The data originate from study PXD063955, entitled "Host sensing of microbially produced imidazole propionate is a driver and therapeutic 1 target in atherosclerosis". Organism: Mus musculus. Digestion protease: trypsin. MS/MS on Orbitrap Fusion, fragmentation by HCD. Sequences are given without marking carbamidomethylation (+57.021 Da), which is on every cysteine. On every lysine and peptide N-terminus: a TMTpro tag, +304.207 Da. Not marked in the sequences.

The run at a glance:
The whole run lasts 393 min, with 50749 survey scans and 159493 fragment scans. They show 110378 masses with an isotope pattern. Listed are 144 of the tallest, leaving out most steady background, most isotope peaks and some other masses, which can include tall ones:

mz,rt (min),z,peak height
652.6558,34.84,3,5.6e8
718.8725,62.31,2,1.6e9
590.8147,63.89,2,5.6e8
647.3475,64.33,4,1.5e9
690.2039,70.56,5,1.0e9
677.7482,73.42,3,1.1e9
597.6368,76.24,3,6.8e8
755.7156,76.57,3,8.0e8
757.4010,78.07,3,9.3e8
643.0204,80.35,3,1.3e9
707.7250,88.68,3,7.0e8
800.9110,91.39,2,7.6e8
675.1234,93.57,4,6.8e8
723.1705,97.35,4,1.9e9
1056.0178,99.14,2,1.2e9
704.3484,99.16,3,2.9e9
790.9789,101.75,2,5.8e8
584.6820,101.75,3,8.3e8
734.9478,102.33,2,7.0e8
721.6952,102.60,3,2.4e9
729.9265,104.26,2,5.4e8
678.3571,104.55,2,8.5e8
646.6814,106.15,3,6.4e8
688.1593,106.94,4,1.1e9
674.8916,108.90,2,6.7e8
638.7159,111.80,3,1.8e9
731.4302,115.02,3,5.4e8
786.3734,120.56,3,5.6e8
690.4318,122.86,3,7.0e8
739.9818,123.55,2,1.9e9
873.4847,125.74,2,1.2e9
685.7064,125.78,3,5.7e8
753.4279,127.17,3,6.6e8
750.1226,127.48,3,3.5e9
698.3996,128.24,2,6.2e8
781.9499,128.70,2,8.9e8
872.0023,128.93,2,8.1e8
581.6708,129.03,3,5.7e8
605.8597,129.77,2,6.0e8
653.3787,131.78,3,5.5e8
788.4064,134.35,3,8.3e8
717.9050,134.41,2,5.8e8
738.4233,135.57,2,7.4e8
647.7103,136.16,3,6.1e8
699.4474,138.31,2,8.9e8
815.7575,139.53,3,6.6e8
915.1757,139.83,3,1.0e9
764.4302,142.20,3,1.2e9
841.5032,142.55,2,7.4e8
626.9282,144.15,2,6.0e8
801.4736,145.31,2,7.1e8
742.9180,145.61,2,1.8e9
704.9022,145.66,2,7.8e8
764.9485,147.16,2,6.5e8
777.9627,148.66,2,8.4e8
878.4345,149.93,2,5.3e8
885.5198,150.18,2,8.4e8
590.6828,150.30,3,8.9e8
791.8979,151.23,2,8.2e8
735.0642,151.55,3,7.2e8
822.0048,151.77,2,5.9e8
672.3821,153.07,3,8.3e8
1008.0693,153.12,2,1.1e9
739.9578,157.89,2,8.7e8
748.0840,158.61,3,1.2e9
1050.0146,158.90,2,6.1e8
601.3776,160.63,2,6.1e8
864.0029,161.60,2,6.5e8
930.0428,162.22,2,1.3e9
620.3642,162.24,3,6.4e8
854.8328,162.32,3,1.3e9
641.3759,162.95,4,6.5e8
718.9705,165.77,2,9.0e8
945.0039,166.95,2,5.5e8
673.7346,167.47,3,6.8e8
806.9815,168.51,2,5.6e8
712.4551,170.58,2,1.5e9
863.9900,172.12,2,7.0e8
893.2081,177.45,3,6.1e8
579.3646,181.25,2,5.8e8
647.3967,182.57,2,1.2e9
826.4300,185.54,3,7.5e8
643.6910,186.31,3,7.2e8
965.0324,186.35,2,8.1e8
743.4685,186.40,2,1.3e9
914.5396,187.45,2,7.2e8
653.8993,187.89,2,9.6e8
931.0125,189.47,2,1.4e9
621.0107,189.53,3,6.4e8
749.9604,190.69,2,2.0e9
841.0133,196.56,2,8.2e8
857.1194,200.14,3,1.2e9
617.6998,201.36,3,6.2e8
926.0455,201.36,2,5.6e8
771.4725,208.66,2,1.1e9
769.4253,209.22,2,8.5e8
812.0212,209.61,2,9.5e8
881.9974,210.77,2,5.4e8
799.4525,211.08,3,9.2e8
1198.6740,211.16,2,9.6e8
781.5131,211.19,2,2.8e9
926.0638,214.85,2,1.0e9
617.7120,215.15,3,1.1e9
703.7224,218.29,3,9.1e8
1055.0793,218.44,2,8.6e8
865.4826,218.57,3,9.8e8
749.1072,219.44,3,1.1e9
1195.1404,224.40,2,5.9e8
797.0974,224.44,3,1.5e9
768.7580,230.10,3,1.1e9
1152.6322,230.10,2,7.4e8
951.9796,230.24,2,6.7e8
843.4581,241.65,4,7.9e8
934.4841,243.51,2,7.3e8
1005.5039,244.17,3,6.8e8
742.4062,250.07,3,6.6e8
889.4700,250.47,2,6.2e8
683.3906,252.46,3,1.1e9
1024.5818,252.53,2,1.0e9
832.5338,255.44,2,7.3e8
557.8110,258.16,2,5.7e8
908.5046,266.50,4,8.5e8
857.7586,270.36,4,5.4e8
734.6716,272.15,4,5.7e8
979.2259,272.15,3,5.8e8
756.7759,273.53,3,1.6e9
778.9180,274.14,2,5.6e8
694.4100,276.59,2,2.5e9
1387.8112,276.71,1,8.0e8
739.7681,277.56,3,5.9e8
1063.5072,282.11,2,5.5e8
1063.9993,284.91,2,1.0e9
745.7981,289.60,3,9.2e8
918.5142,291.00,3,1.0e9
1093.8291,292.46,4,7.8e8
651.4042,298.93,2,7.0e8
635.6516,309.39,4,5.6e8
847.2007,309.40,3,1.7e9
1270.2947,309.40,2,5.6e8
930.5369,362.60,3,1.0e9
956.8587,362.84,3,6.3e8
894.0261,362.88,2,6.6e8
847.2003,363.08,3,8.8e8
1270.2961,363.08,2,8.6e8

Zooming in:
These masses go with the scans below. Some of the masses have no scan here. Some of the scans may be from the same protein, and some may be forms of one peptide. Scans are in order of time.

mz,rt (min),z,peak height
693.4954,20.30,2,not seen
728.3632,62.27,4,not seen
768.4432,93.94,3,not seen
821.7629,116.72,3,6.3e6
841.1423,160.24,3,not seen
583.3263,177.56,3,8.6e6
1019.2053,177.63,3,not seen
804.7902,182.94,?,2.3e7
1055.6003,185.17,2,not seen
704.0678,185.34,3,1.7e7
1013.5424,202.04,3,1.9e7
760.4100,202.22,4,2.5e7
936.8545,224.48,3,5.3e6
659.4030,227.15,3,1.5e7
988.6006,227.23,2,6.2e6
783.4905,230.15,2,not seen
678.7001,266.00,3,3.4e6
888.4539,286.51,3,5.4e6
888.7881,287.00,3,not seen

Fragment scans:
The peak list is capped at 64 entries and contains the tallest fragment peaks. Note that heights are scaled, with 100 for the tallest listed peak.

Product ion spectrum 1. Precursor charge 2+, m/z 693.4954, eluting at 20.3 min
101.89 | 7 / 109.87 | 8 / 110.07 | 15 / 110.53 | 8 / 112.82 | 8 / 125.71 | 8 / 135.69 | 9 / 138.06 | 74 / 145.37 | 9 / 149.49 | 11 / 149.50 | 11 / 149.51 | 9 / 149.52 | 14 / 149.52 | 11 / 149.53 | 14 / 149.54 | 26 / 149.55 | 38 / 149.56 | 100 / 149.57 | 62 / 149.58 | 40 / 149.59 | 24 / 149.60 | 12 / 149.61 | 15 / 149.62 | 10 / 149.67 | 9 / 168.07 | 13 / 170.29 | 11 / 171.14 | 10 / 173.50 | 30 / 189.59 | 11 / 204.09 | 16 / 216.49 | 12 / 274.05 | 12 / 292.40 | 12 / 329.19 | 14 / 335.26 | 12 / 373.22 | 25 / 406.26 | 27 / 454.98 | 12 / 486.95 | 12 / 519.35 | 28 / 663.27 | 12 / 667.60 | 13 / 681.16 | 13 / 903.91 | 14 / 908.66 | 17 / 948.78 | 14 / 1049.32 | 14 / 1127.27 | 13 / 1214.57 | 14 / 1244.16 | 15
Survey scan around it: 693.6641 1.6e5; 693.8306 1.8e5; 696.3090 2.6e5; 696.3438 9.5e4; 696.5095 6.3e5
Candidate: no reliable match

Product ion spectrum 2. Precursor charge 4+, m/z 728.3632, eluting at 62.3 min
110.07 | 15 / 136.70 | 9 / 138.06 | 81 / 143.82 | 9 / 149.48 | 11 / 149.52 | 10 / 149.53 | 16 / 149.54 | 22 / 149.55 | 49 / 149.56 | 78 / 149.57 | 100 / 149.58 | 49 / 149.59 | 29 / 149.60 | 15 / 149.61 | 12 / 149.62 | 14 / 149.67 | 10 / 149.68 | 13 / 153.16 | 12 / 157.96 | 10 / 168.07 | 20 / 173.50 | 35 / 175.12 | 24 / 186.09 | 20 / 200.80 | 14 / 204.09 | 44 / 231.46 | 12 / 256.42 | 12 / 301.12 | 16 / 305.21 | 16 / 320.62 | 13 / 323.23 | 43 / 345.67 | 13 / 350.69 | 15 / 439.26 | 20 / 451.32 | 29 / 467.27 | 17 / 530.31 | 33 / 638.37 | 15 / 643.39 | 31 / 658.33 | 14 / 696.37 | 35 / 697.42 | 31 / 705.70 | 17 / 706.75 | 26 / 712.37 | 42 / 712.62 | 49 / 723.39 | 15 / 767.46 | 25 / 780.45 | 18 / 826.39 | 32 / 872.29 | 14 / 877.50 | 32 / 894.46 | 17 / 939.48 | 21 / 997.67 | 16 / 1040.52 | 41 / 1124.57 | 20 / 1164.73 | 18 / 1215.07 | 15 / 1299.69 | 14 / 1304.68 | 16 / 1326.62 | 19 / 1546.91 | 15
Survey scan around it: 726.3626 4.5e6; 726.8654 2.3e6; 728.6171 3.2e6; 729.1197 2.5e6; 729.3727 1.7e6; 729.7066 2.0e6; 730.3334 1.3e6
Candidate: unassigned
Part of the spectrum fits: QM[Oxidation]EKDETVSDCSPHIANIGR/4 at m/z 728.62, with y1 175.12, y5 530.31, y6 643.39, y7 780.45, y8 877.50, y10 1124.57, y12 1326.62

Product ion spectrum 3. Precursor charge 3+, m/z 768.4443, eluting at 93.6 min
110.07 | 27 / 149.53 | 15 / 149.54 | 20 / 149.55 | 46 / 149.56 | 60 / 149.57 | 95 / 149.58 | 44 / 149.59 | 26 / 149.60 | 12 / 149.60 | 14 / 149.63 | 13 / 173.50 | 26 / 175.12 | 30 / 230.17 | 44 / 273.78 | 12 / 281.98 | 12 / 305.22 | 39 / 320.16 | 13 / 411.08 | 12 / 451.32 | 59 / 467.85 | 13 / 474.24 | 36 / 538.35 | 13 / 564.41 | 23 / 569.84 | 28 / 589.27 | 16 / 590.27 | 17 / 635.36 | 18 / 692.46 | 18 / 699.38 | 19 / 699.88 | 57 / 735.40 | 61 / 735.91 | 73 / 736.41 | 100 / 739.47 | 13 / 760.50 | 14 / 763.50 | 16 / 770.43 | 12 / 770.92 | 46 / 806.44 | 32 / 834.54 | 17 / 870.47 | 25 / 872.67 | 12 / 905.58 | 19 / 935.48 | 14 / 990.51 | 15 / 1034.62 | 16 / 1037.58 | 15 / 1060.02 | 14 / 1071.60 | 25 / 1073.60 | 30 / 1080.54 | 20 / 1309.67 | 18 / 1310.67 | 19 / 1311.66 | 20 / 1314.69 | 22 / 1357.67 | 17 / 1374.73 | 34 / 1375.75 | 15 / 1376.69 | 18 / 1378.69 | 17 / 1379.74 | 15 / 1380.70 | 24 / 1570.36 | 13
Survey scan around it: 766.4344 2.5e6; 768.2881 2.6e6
Candidate: SKAENMEAAAQLK (almost certain)
From: Protein ELYS (Ahctf1, Q8CJF7)
Marked peaks:
  451.32 y1
  564.41 y2
  692.46 y3
  763.50 y4
  834.54 y5
  905.58 y6
  1034.62 y7
  569.84 b5(2+)
  635.36 b6(2+)
  699.88 b7(2+)
  735.40 b8(2+)
  770.92 b9(2+)
  806.44 b10(2+)
  870.47 b11(2+)
  305.22 cleaved tag

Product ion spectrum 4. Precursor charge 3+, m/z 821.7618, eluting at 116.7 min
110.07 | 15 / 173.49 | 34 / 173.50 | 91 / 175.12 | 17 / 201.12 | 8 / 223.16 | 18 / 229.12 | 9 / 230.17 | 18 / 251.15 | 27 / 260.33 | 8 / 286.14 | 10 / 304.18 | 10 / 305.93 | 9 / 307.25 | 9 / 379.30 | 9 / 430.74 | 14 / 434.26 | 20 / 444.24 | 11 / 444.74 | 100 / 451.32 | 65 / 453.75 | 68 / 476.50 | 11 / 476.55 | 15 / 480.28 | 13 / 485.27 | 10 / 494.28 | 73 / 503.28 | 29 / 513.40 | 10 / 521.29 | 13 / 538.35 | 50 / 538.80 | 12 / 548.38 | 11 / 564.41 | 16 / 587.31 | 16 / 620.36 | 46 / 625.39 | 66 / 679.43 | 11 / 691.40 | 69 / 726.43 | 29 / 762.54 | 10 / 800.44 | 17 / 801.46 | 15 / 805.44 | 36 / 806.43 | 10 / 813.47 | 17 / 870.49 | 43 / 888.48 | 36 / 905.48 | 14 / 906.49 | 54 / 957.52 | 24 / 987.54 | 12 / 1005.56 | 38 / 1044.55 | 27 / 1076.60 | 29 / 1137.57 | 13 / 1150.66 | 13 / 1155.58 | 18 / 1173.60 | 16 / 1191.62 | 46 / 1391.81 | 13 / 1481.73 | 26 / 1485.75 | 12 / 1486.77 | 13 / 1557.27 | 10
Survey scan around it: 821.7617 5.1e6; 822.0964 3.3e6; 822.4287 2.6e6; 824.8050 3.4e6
Candidate: ESVANTVADVESSGSTSSK (almost certain)
From: Protein ELYS (Ahctf1, Q8CJF7)
Marked peaks:
  451.32 y1
  538.35 y2
  625.39 y3
  726.43 y4
  813.47 y5
  870.49 y6
  957.52 y7
  1044.55 y8
  1173.60 y9
  434.26 b1
  521.29 b2
  620.36 b3
  691.40 b4
  805.44 b5
  906.49 b6
  1005.56 b7
  1076.60 b8
  1191.62 b9
  1155.58 y9-H2O
  503.28 b2-H2O
  888.48 b6-H2O
  987.54 b7-H2O
  201.12 int TV
  229.12 int VE
  286.14 int VAD

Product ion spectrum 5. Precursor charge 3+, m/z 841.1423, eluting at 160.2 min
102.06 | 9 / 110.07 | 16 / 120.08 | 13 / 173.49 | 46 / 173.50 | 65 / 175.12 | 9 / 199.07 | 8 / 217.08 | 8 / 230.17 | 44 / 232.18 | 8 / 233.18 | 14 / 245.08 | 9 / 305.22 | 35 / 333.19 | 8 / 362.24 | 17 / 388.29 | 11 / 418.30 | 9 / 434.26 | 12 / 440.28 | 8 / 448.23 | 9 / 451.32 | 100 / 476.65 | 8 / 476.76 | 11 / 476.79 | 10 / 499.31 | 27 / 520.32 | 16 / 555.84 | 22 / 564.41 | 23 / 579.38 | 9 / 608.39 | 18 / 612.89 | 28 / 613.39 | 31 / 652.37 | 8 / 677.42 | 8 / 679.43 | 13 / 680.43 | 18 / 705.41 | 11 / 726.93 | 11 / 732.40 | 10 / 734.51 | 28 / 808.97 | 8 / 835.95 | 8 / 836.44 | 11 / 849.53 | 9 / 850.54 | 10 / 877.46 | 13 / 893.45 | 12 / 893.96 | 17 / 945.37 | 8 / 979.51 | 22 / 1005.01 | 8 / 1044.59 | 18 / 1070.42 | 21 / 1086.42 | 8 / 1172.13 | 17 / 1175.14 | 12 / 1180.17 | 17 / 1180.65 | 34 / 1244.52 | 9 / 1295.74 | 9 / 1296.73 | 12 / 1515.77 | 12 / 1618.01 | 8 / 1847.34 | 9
Candidate: Q[Deamidated]ATVGDVNTDRPGLLDLK (highly likely)
From: Acyl-CoA-binding protein (Dbi, P31786)
Marked peaks:
  451.32 y1
  564.41 y2
  679.43 y3
  608.39 y8(2+)
  1044.59 y17(2+)
  434.26 b1
  705.41 b4
  877.46 b6
  979.51 b16(2+)
  677.42 a4
  305.22 cleaved tag

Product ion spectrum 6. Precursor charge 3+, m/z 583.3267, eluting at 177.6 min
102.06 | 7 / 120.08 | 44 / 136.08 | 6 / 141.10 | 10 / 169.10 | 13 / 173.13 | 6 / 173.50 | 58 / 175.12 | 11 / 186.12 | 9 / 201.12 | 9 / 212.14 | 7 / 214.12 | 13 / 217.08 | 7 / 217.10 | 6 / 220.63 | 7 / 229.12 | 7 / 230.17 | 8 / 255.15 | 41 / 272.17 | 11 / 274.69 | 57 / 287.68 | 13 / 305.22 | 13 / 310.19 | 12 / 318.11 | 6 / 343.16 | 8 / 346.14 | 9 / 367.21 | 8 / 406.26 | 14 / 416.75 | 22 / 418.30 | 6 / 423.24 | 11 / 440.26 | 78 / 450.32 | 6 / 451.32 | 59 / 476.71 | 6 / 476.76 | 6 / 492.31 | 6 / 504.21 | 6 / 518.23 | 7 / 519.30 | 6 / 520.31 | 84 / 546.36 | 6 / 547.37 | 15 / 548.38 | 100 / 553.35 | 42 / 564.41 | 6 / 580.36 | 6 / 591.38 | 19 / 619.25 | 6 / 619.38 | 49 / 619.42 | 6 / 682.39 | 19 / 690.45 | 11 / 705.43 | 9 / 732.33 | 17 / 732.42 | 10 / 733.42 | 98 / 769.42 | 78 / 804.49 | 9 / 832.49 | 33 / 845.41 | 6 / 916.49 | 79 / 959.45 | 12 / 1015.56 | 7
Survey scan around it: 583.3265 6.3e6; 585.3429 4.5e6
Candidate: TNVNVFSELPAPR (almost certain)
From: Retinoic acid-induced protein 3 (Gprc5a, Q8BHL4)
Marked peaks:
  175.12 y1
  272.17 y2
  440.26 y4
  220.63 y4(2+)
  553.35 y5
  682.39 y6
  769.42 y7
  916.49 y8
  1015.56 y9
  406.26 b1
  520.31 b2
  619.38 b3
  733.42 b4
  832.49 b5
  255.15 y2-NH3
  423.24 y4-NH3
  492.31 a2
  591.38 a3
  705.43 a4
  804.49 a5
  141.10 int PA-CO
  169.10 int PA
  186.12 int NV-CO
  214.12 int NV
  217.08 int SE
  102.06 immonium E
  120.08 immonium F
  305.22 cleaved tag

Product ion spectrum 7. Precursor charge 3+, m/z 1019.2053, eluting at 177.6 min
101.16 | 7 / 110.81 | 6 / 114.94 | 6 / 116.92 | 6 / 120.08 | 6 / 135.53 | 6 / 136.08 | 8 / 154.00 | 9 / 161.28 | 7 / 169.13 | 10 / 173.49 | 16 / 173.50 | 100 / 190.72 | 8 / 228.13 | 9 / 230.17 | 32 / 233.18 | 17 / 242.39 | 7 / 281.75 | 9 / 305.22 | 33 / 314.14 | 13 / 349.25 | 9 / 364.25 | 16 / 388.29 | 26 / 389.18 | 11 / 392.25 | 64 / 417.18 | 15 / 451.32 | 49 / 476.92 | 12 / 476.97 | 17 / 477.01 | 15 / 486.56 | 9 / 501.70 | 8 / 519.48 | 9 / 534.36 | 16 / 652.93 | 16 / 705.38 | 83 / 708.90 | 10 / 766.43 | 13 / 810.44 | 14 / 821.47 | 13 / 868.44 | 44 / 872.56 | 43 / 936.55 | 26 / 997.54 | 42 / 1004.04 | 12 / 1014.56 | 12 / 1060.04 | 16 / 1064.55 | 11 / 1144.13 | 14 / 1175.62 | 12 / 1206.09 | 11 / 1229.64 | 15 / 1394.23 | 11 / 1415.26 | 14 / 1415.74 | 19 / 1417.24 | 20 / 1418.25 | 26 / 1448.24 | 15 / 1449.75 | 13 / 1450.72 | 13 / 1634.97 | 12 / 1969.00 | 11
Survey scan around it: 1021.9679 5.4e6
Candidate: SPTDYPVEDAFCKPQLM[Oxidation]K at M+1 (more likely than not)
From: Retinoic acid-induced protein 3 (Gprc5a, Q8BHL4), if the peptide is right
Marked peaks:
  451.32 y1
  936.55 y5
  1175.62 y14(2+)
  392.25 b1
  705.38 b4
  868.44 b5
  1064.55 b7
  1060.04 b13(2+)
  534.36 y2-CH4SO
  872.56 y5-CH4SO
  364.25 a1
  997.54 p-CH4SO(3+)
  314.14 int PTD
  389.18 int QLM[Oxidation]
  120.08 immonium F
  136.08 immonium Y
  305.22 cleaved tag

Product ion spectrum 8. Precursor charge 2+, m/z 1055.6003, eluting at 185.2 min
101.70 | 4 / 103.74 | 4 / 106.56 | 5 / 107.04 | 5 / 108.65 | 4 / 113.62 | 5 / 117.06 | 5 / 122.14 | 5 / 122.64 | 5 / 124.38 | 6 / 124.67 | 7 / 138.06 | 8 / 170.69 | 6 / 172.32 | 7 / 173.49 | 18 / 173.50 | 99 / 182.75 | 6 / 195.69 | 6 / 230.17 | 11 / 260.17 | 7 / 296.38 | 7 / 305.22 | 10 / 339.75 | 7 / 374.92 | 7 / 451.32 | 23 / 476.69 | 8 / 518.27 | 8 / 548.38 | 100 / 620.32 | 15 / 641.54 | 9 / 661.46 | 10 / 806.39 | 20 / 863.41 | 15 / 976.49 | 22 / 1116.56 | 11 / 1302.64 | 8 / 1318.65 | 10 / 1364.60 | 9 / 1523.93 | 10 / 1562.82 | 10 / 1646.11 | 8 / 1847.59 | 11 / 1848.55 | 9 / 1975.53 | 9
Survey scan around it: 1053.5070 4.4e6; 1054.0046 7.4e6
Candidate: DAEGEGLSATTLLPK (almost certain)
From: Prenylated Rab acceptor protein 1 (Rabac1, Q9Z0S9)
Marked peaks:
  451.32 y1
  548.38 y2
  661.46 y3
  620.32 b3
  806.39 b5
  863.41 b6
  976.49 b7
  1562.82 b13
  1116.56 b9-H2O
  1318.65 b11-H2O
  305.22 cleaved tag

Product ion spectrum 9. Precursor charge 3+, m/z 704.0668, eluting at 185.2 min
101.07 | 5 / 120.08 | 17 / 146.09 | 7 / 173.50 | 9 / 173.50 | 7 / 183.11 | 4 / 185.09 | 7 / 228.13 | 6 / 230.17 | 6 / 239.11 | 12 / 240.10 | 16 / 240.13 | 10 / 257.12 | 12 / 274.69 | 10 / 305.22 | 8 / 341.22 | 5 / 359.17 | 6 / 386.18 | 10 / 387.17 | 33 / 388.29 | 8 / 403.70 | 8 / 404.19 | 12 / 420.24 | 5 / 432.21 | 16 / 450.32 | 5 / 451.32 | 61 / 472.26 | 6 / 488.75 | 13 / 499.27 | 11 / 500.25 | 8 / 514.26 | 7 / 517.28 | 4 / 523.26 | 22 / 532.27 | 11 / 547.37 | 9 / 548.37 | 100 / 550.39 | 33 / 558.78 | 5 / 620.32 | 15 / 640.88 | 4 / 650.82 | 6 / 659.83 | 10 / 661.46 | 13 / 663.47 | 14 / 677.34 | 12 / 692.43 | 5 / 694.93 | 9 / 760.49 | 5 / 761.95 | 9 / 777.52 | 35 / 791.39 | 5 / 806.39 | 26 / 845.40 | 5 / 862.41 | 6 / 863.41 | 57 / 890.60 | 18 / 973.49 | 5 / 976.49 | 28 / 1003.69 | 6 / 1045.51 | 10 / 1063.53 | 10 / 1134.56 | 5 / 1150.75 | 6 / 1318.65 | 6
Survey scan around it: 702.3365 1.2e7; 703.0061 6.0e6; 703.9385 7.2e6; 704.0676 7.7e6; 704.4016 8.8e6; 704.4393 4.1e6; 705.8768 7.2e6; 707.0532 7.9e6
Same neutral mass as scan 8, in a different charge state and at about the same time. Shared peaks include that scan's b3, b5, b6, b7, y1, y2 and y3.
Candidate: DAEGEGLSATTLLPK (almost certain)
From: Prenylated Rab acceptor protein 1 (Rabac1, Q9Z0S9)
Marked peaks:
  451.32 y1
  548.37 y2
  274.69 y2(2+)
  661.46 y3
  420.24 b1
  620.32 b3
  677.34 b4
  806.39 b5
  863.41 b6
  976.49 b7
  1063.53 b8
  1134.56 b9
  845.40 b6-H2O
  1045.51 b8-H2O
  1318.65 b11-H2O
  305.22 cleaved tag

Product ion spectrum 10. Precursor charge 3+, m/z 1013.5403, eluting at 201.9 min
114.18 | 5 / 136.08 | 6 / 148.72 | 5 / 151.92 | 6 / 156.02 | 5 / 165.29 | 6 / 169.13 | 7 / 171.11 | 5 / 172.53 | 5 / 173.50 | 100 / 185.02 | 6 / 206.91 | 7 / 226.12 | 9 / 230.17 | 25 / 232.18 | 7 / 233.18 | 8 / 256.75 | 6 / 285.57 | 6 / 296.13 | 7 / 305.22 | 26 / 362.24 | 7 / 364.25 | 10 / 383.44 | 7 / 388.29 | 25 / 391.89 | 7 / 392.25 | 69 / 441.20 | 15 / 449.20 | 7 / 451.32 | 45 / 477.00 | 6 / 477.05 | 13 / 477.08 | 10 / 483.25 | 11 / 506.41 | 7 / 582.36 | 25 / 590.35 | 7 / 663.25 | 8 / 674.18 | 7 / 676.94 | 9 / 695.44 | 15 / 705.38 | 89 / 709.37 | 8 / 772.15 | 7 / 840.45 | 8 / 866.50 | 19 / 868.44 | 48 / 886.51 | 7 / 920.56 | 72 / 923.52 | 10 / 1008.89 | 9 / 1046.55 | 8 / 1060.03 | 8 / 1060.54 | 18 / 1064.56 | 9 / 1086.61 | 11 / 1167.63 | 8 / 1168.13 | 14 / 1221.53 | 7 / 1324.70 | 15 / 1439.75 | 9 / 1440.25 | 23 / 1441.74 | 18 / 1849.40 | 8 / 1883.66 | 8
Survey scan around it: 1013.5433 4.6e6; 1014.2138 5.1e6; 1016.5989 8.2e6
Candidate: SPTDYPVEDAFCKPQLMK (almost certain)
From: Retinoic acid-induced protein 3 (Gprc5a, Q8BHL4)
Marked peaks:
  451.32 y1
  582.36 y2
  695.44 y3
  920.56 y5
  676.94 y6(2+)
  923.52 y10(2+)
  1167.63 y14(2+)
  392.25 b1
  590.35 b3
  705.38 b4
  868.44 b5
  1064.56 b7
  1060.03 b13(2+)
  1046.55 b7-H2O
  364.25 a1
  840.45 a5
  226.12 int PQ
  441.20 int PVED
  136.08 immonium Y
  305.22 cleaved tag
  1060.54 b13(2+) 13C
  1168.13 y14(2+) 13C

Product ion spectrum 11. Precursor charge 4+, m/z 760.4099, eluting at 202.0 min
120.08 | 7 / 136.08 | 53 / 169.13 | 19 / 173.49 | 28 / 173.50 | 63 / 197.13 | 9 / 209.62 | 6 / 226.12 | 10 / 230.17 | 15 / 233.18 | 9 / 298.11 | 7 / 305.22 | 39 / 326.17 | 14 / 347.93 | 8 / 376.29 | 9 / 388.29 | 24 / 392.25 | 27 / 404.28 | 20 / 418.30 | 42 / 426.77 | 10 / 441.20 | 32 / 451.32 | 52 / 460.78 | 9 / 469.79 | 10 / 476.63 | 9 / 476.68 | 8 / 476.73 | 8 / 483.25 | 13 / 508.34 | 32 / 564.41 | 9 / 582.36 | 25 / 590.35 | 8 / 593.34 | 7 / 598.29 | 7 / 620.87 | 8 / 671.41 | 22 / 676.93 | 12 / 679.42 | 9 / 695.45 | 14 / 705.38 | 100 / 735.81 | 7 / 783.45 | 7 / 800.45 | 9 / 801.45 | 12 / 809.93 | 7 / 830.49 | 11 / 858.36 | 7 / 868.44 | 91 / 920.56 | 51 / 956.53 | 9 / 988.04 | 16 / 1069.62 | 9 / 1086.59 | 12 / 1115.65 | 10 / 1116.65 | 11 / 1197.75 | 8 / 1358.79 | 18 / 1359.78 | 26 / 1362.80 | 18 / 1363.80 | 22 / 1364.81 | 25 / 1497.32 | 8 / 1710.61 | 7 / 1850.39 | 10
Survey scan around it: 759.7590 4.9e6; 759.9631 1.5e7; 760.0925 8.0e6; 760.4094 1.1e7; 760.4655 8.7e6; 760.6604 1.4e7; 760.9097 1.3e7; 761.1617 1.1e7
The same neutral mass as scan 10, at another charge and at about the same time. The peaks in common include scan 10's b3, b4, b5, y1, y2, y3, y5 and y6(2+).
Candidate: SPTDYPVEDAFCKPQLMK (almost certain)
From: Retinoic acid-induced protein 3 (Gprc5a, Q8BHL4)
Marked peaks:
  451.32 y1
  582.36 y2
  695.45 y3
  920.56 y5
  460.78 y5(2+)
  676.93 y6(2+)
  830.49 y8(2+)
  988.04 y11(2+)
  392.25 b1
  590.35 b3
  705.38 b4
  868.44 b5
  326.17 int PVE
  441.20 int PVED
  120.08 immonium F
  136.08 immonium Y
  305.22 cleaved tag

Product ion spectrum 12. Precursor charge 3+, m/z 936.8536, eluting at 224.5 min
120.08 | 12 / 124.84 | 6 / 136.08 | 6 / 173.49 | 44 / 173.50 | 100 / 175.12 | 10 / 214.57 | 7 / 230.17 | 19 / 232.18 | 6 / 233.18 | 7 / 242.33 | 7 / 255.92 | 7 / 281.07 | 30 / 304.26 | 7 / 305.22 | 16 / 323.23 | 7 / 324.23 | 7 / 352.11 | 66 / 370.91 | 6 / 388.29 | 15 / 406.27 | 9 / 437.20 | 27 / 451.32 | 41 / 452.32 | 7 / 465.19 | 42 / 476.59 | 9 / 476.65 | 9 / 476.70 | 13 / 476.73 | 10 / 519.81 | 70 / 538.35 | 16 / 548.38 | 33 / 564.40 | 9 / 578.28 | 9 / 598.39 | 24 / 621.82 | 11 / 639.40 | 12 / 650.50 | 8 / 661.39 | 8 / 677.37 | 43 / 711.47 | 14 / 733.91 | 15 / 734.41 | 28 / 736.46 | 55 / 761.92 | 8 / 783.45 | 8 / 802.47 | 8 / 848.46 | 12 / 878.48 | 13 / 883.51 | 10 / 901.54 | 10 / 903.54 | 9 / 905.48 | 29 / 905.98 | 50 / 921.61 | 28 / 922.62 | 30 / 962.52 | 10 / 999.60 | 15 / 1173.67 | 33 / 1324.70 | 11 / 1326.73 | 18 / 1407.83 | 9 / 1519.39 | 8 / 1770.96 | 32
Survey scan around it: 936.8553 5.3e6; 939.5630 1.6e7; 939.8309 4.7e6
Candidate: GKEDPWNSISSGALTGAVLAAR (more likely than not)
From: Mitochondrial import inner membrane translocase subunit Tim17-B (Timm17b, Q9Z0V7), if the peptide is right
Marked peaks:
  175.12 y1
  999.60 y11
  1173.67 y13
  1770.96 y18
  519.81 b4(2+)
  761.92 b8(2+)
  305.22 cleaved tag

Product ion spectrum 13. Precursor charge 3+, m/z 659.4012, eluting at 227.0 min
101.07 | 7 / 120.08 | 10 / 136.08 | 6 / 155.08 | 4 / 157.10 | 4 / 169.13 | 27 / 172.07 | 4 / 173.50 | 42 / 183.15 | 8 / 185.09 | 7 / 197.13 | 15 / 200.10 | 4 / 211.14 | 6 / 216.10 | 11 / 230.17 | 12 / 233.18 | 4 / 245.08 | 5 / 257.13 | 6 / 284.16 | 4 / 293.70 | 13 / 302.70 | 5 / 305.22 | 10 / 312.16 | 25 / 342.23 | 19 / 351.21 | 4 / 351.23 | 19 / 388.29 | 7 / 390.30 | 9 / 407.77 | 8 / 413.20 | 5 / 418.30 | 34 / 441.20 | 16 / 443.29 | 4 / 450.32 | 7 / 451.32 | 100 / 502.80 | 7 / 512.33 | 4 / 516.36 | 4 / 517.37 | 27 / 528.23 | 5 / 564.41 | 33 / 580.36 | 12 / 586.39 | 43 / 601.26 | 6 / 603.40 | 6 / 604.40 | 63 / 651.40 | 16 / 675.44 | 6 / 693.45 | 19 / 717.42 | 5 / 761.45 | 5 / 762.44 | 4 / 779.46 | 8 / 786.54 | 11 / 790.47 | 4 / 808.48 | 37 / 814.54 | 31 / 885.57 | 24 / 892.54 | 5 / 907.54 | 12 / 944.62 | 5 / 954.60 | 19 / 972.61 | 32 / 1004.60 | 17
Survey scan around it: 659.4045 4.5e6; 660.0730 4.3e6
Candidate: LVSPLASPVDEIK (almost certain)
From: Protein ELYS (Ahctf1, Q8CJF7)
Marked peaks:
  451.32 y1
  564.41 y2
  693.45 y3
  808.48 y4
  907.54 y5
  1004.60 y6
  502.80 y6(2+)
  418.30 b1
  517.37 b2
  604.40 b3
  814.54 b5
  885.57 b6
  972.61 b7
  675.44 y3-H2O
  790.47 y4-H2O
  586.39 b3-H2O
  954.60 b7-H2O
  390.30 a1
  786.54 a5
  944.62 a7
  157.10 int SP-CO
  169.13 int PV-CO
  183.15 int PL-CO
  185.09 int SP
  197.13 int PV
  211.14 int PL
  245.08 int DE
  284.16 int VSP
  312.16 int PVD
  441.20 int PVDE
  305.22 cleaved tag

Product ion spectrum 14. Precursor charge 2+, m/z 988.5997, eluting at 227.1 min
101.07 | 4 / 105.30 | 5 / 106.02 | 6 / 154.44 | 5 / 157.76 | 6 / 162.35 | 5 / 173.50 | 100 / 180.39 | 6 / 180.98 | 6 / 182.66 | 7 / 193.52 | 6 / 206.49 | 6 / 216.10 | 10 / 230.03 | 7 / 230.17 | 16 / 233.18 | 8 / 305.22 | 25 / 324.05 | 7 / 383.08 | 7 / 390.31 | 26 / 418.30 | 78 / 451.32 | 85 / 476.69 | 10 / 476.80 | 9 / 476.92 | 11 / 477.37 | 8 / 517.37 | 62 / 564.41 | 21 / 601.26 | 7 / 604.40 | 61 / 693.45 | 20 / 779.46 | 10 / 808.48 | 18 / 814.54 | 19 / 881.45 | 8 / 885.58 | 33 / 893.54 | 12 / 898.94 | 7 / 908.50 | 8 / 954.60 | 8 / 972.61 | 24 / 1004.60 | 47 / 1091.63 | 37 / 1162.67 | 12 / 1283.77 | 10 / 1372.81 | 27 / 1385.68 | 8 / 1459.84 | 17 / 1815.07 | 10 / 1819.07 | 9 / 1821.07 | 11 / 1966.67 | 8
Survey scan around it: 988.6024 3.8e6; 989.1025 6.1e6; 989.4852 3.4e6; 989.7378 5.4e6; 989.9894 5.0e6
The same neutral mass as scan 13, in a different charge state and at about the same time. Shared peaks include that scan's b5, b6, b7, y1, y2, y3, y4 and y6.
Candidate: LVSPLASPVDEIK (almost certain)
From: Protein ELYS (Ahctf1, Q8CJF7)
Marked peaks:
  451.32 y1
  564.41 y2
  693.45 y3
  808.48 y4
  1004.60 y6
  1091.63 y7
  1162.67 y8
  1372.81 y10
  1459.84 y11
  418.30 b1
  517.37 b2
  604.40 b3
  814.54 b5
  885.58 b6
  972.61 b7
  1283.77 b10
  954.60 b7-H2O
  390.31 a1
  305.22 cleaved tag

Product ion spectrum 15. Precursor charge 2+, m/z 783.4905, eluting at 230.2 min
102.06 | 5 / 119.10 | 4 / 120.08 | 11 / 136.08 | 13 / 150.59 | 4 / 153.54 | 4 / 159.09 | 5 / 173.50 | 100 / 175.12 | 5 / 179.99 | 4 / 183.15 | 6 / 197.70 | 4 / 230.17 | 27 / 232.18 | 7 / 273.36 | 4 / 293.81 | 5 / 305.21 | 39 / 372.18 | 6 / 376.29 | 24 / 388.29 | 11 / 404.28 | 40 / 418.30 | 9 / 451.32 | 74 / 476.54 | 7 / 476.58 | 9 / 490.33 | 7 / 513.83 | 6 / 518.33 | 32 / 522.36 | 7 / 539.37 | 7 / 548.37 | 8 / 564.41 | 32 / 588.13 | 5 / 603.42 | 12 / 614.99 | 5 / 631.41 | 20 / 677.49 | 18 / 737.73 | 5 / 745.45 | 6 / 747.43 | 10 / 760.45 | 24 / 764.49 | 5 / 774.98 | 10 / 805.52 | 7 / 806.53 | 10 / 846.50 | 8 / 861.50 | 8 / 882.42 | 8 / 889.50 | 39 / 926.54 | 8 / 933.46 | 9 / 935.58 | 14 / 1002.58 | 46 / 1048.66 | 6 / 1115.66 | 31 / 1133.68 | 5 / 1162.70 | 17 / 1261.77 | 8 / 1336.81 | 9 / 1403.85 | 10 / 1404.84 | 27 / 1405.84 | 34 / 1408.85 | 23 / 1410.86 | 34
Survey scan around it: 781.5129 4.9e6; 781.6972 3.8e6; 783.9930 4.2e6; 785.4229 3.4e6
Candidate: VNIEELLK (almost certain)
From: Protein ELYS (Ahctf1, Q8CJF7)
Marked peaks:
  451.32 y1
  564.41 y2
  677.49 y3
  806.53 y4
  935.58 y5
  1048.66 y6
  1162.70 y7
  404.28 b1
  518.33 b2
  631.41 b3
  760.45 b4
  889.50 b5
  1002.58 b6
  1115.66 b7
  376.29 a1
  490.33 a2
  603.42 a3
  861.50 a5
  774.98 p-NH3(2+)
  372.18 int IEE
  102.06 immonium E
  305.21 cleaved tag

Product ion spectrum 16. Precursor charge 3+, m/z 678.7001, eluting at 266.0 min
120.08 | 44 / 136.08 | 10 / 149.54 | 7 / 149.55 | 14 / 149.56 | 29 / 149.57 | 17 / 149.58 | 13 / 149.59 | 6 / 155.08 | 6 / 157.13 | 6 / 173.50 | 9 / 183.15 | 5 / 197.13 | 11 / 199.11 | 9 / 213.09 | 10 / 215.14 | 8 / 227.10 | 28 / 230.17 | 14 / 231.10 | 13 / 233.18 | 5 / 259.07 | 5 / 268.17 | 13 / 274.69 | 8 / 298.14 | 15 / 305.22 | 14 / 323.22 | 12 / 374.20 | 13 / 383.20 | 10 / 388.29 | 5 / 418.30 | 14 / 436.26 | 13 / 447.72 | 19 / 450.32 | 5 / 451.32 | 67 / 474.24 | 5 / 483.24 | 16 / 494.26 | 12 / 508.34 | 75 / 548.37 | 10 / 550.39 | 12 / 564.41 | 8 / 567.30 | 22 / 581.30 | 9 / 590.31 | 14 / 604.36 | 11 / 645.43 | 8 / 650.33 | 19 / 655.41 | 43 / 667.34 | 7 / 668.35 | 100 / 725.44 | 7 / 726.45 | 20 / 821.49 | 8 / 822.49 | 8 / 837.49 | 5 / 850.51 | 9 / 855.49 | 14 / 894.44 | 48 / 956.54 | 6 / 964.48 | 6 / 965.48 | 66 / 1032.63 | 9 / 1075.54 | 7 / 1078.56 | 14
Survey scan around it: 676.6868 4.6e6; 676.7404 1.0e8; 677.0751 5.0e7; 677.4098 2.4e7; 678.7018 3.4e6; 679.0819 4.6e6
Candidate: MMTPEALTEAFGK (almost certain)
From: 5'-nucleotidase domain-containing protein 1 (Nt5dc1, Q8C5P5)
Marked peaks:
  451.32 y1
  508.34 y2
  655.41 y3
  726.45 y4
  855.49 y5
  956.54 y6
  436.26 b1
  567.30 b2
  668.35 b3
  894.44 b5
  965.48 b6
  1078.56 b7
  837.49 y5-H2O
  650.33 b3-H2O
  197.13 int LT-H2O
  199.11 int TP
  213.09 int TE-H2O
  215.14 int LT
  227.10 int PE
  231.10 int TE
  298.14 int PEA
  120.08 immonium F
  305.22 cleaved tag

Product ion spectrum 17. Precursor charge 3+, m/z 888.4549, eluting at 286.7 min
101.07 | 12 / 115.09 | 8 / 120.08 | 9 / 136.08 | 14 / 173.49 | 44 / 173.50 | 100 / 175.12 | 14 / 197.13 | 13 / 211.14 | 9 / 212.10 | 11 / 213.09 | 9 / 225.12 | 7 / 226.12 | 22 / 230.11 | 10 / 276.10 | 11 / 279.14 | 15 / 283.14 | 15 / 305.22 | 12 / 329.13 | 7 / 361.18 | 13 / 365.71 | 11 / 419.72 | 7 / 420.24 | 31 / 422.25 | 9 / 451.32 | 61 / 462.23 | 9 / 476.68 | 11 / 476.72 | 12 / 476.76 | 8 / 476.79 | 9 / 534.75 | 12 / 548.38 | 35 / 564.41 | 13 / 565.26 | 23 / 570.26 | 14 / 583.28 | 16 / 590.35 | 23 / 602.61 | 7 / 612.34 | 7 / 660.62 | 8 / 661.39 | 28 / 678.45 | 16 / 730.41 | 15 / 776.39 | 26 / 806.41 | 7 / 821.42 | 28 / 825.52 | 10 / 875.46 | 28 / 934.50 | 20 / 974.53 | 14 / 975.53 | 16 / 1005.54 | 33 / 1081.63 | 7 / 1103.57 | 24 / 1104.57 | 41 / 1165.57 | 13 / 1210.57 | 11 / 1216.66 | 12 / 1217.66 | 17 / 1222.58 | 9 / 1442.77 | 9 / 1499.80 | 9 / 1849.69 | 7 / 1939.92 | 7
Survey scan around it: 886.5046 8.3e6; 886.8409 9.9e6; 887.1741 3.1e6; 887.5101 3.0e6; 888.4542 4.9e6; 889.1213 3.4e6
Candidate: N[Deamidated]GLACLACGPQLEVVNSLTGER (almost certain)
From: Protein ELYS (Ahctf1, Q8CJF7)
Marked peaks:
  175.12 y1
  361.18 y3
  462.23 y4
  776.39 y7
  875.46 y8
  974.53 y9
  1103.57 y10
  1216.66 y11
  420.24 b1
  590.35 b3
  661.39 b4
  821.42 b5
  934.50 b6
  1005.54 b7
  1165.57 b8
  1222.58 b9
  283.14 int GPQ
  101.07 immonium Q
  305.22 cleaved tag
  975.53 y9 13C
  1217.66 y11 13C

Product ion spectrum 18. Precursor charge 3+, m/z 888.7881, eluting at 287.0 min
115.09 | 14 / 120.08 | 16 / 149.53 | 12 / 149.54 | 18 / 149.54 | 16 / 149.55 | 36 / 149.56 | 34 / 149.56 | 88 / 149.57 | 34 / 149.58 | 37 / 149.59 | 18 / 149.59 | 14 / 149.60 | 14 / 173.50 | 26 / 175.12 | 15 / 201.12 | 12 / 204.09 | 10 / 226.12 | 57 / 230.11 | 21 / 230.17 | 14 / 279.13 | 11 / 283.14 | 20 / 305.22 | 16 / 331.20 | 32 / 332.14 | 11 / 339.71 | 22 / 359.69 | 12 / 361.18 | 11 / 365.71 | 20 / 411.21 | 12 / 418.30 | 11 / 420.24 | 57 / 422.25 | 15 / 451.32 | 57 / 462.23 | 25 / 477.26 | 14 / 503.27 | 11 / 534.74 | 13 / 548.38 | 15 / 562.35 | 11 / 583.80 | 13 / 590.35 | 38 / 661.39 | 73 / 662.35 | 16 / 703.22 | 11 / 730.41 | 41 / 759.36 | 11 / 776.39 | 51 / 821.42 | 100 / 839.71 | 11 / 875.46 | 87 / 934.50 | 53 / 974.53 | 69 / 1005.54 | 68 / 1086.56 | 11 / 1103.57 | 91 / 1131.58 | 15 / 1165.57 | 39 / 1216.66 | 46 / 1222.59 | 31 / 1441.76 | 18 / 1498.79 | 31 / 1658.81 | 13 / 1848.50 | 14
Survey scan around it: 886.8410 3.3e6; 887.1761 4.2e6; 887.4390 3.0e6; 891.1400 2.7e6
Candidate: N[Deamidated]GLACLACGPQLEVVNSLTGER at M+1 (highly likely)
From: Protein ELYS (Ahctf1, Q8CJF7)
Marked peaks:
  175.12 y1
  361.18 y3
  462.23 y4
  662.35 y6
  776.39 y7
  875.46 y8
  974.53 y9
  1103.57 y10
  1216.66 y11
  1498.79 y14
  420.24 b1
  477.26 b2
  590.35 b3
  661.39 b4
  821.42 b5
  934.50 b6
  1005.54 b7
  1165.57 b8
  1222.59 b9
  759.36 y7-NH3
  1086.56 y10-NH3
  562.35 a3
  201.12 int SL
  226.12 int PQ
  283.14 int GPQ
  305.22 cleaved tag

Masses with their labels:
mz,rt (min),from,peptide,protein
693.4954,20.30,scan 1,unknown,-
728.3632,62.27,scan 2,unknown,-
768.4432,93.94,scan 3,SKAENMEAAAQLK,Ahctf1
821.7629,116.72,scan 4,ESVANTVADVESSGSTSSK,Ahctf1
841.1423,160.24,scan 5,Q[Deamidated]ATVGDVNTDRPGLLDLK,Dbi
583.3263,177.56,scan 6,TNVNVFSELPAPR,Gprc5a
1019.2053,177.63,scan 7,SPTDYPVEDAFCKPQLM[Oxidation]K at M+1 (uncertain),"Gprc5a, if the peptide is right"
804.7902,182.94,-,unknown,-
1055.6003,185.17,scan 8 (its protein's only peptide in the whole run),DAEGEGLSATTLLPK,Rabac1 (rests on one peptide)
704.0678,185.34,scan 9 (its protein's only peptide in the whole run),DAEGEGLSATTLLPK,Rabac1 (rests on one peptide)
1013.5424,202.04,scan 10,SPTDYPVEDAFCKPQLMK,Gprc5a
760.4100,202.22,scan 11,SPTDYPVEDAFCKPQLMK,Gprc5a
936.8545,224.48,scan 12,GKEDPWNSISSGALTGAVLAAR (uncertain),"Timm17b, if the peptide is right"
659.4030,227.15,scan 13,LVSPLASPVDEIK,Ahctf1
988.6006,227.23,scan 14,LVSPLASPVDEIK,Ahctf1
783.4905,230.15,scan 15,VNIEELLK,Ahctf1
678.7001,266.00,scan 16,MMTPEALTEAFGK,Nt5dc1
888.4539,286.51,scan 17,N[Deamidated]GLACLACGPQLEVVNSLTGER,Ahctf1
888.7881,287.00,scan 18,N[Deamidated]GLACLACGPQLEVVNSLTGER at M+1,Ahctf1

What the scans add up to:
- Scans 3, 4, 13, 14, 15, 17 and 18: 5 peptides of Protein ELYS (Ahctf1, Q8CJF7). These scans cover residues 43-64, 903-910, 1452-1470, 2107-2119 and 2196-2208 of its 2243 residues.
- Scans 6, 10 and 11: 2 peptides of Retinoic acid-induced protein 3 (Gprc5a, Q8BHL4). These scans cover residues 162-174 and 275-292 of its 356 residues. Scan 7 may belong here too.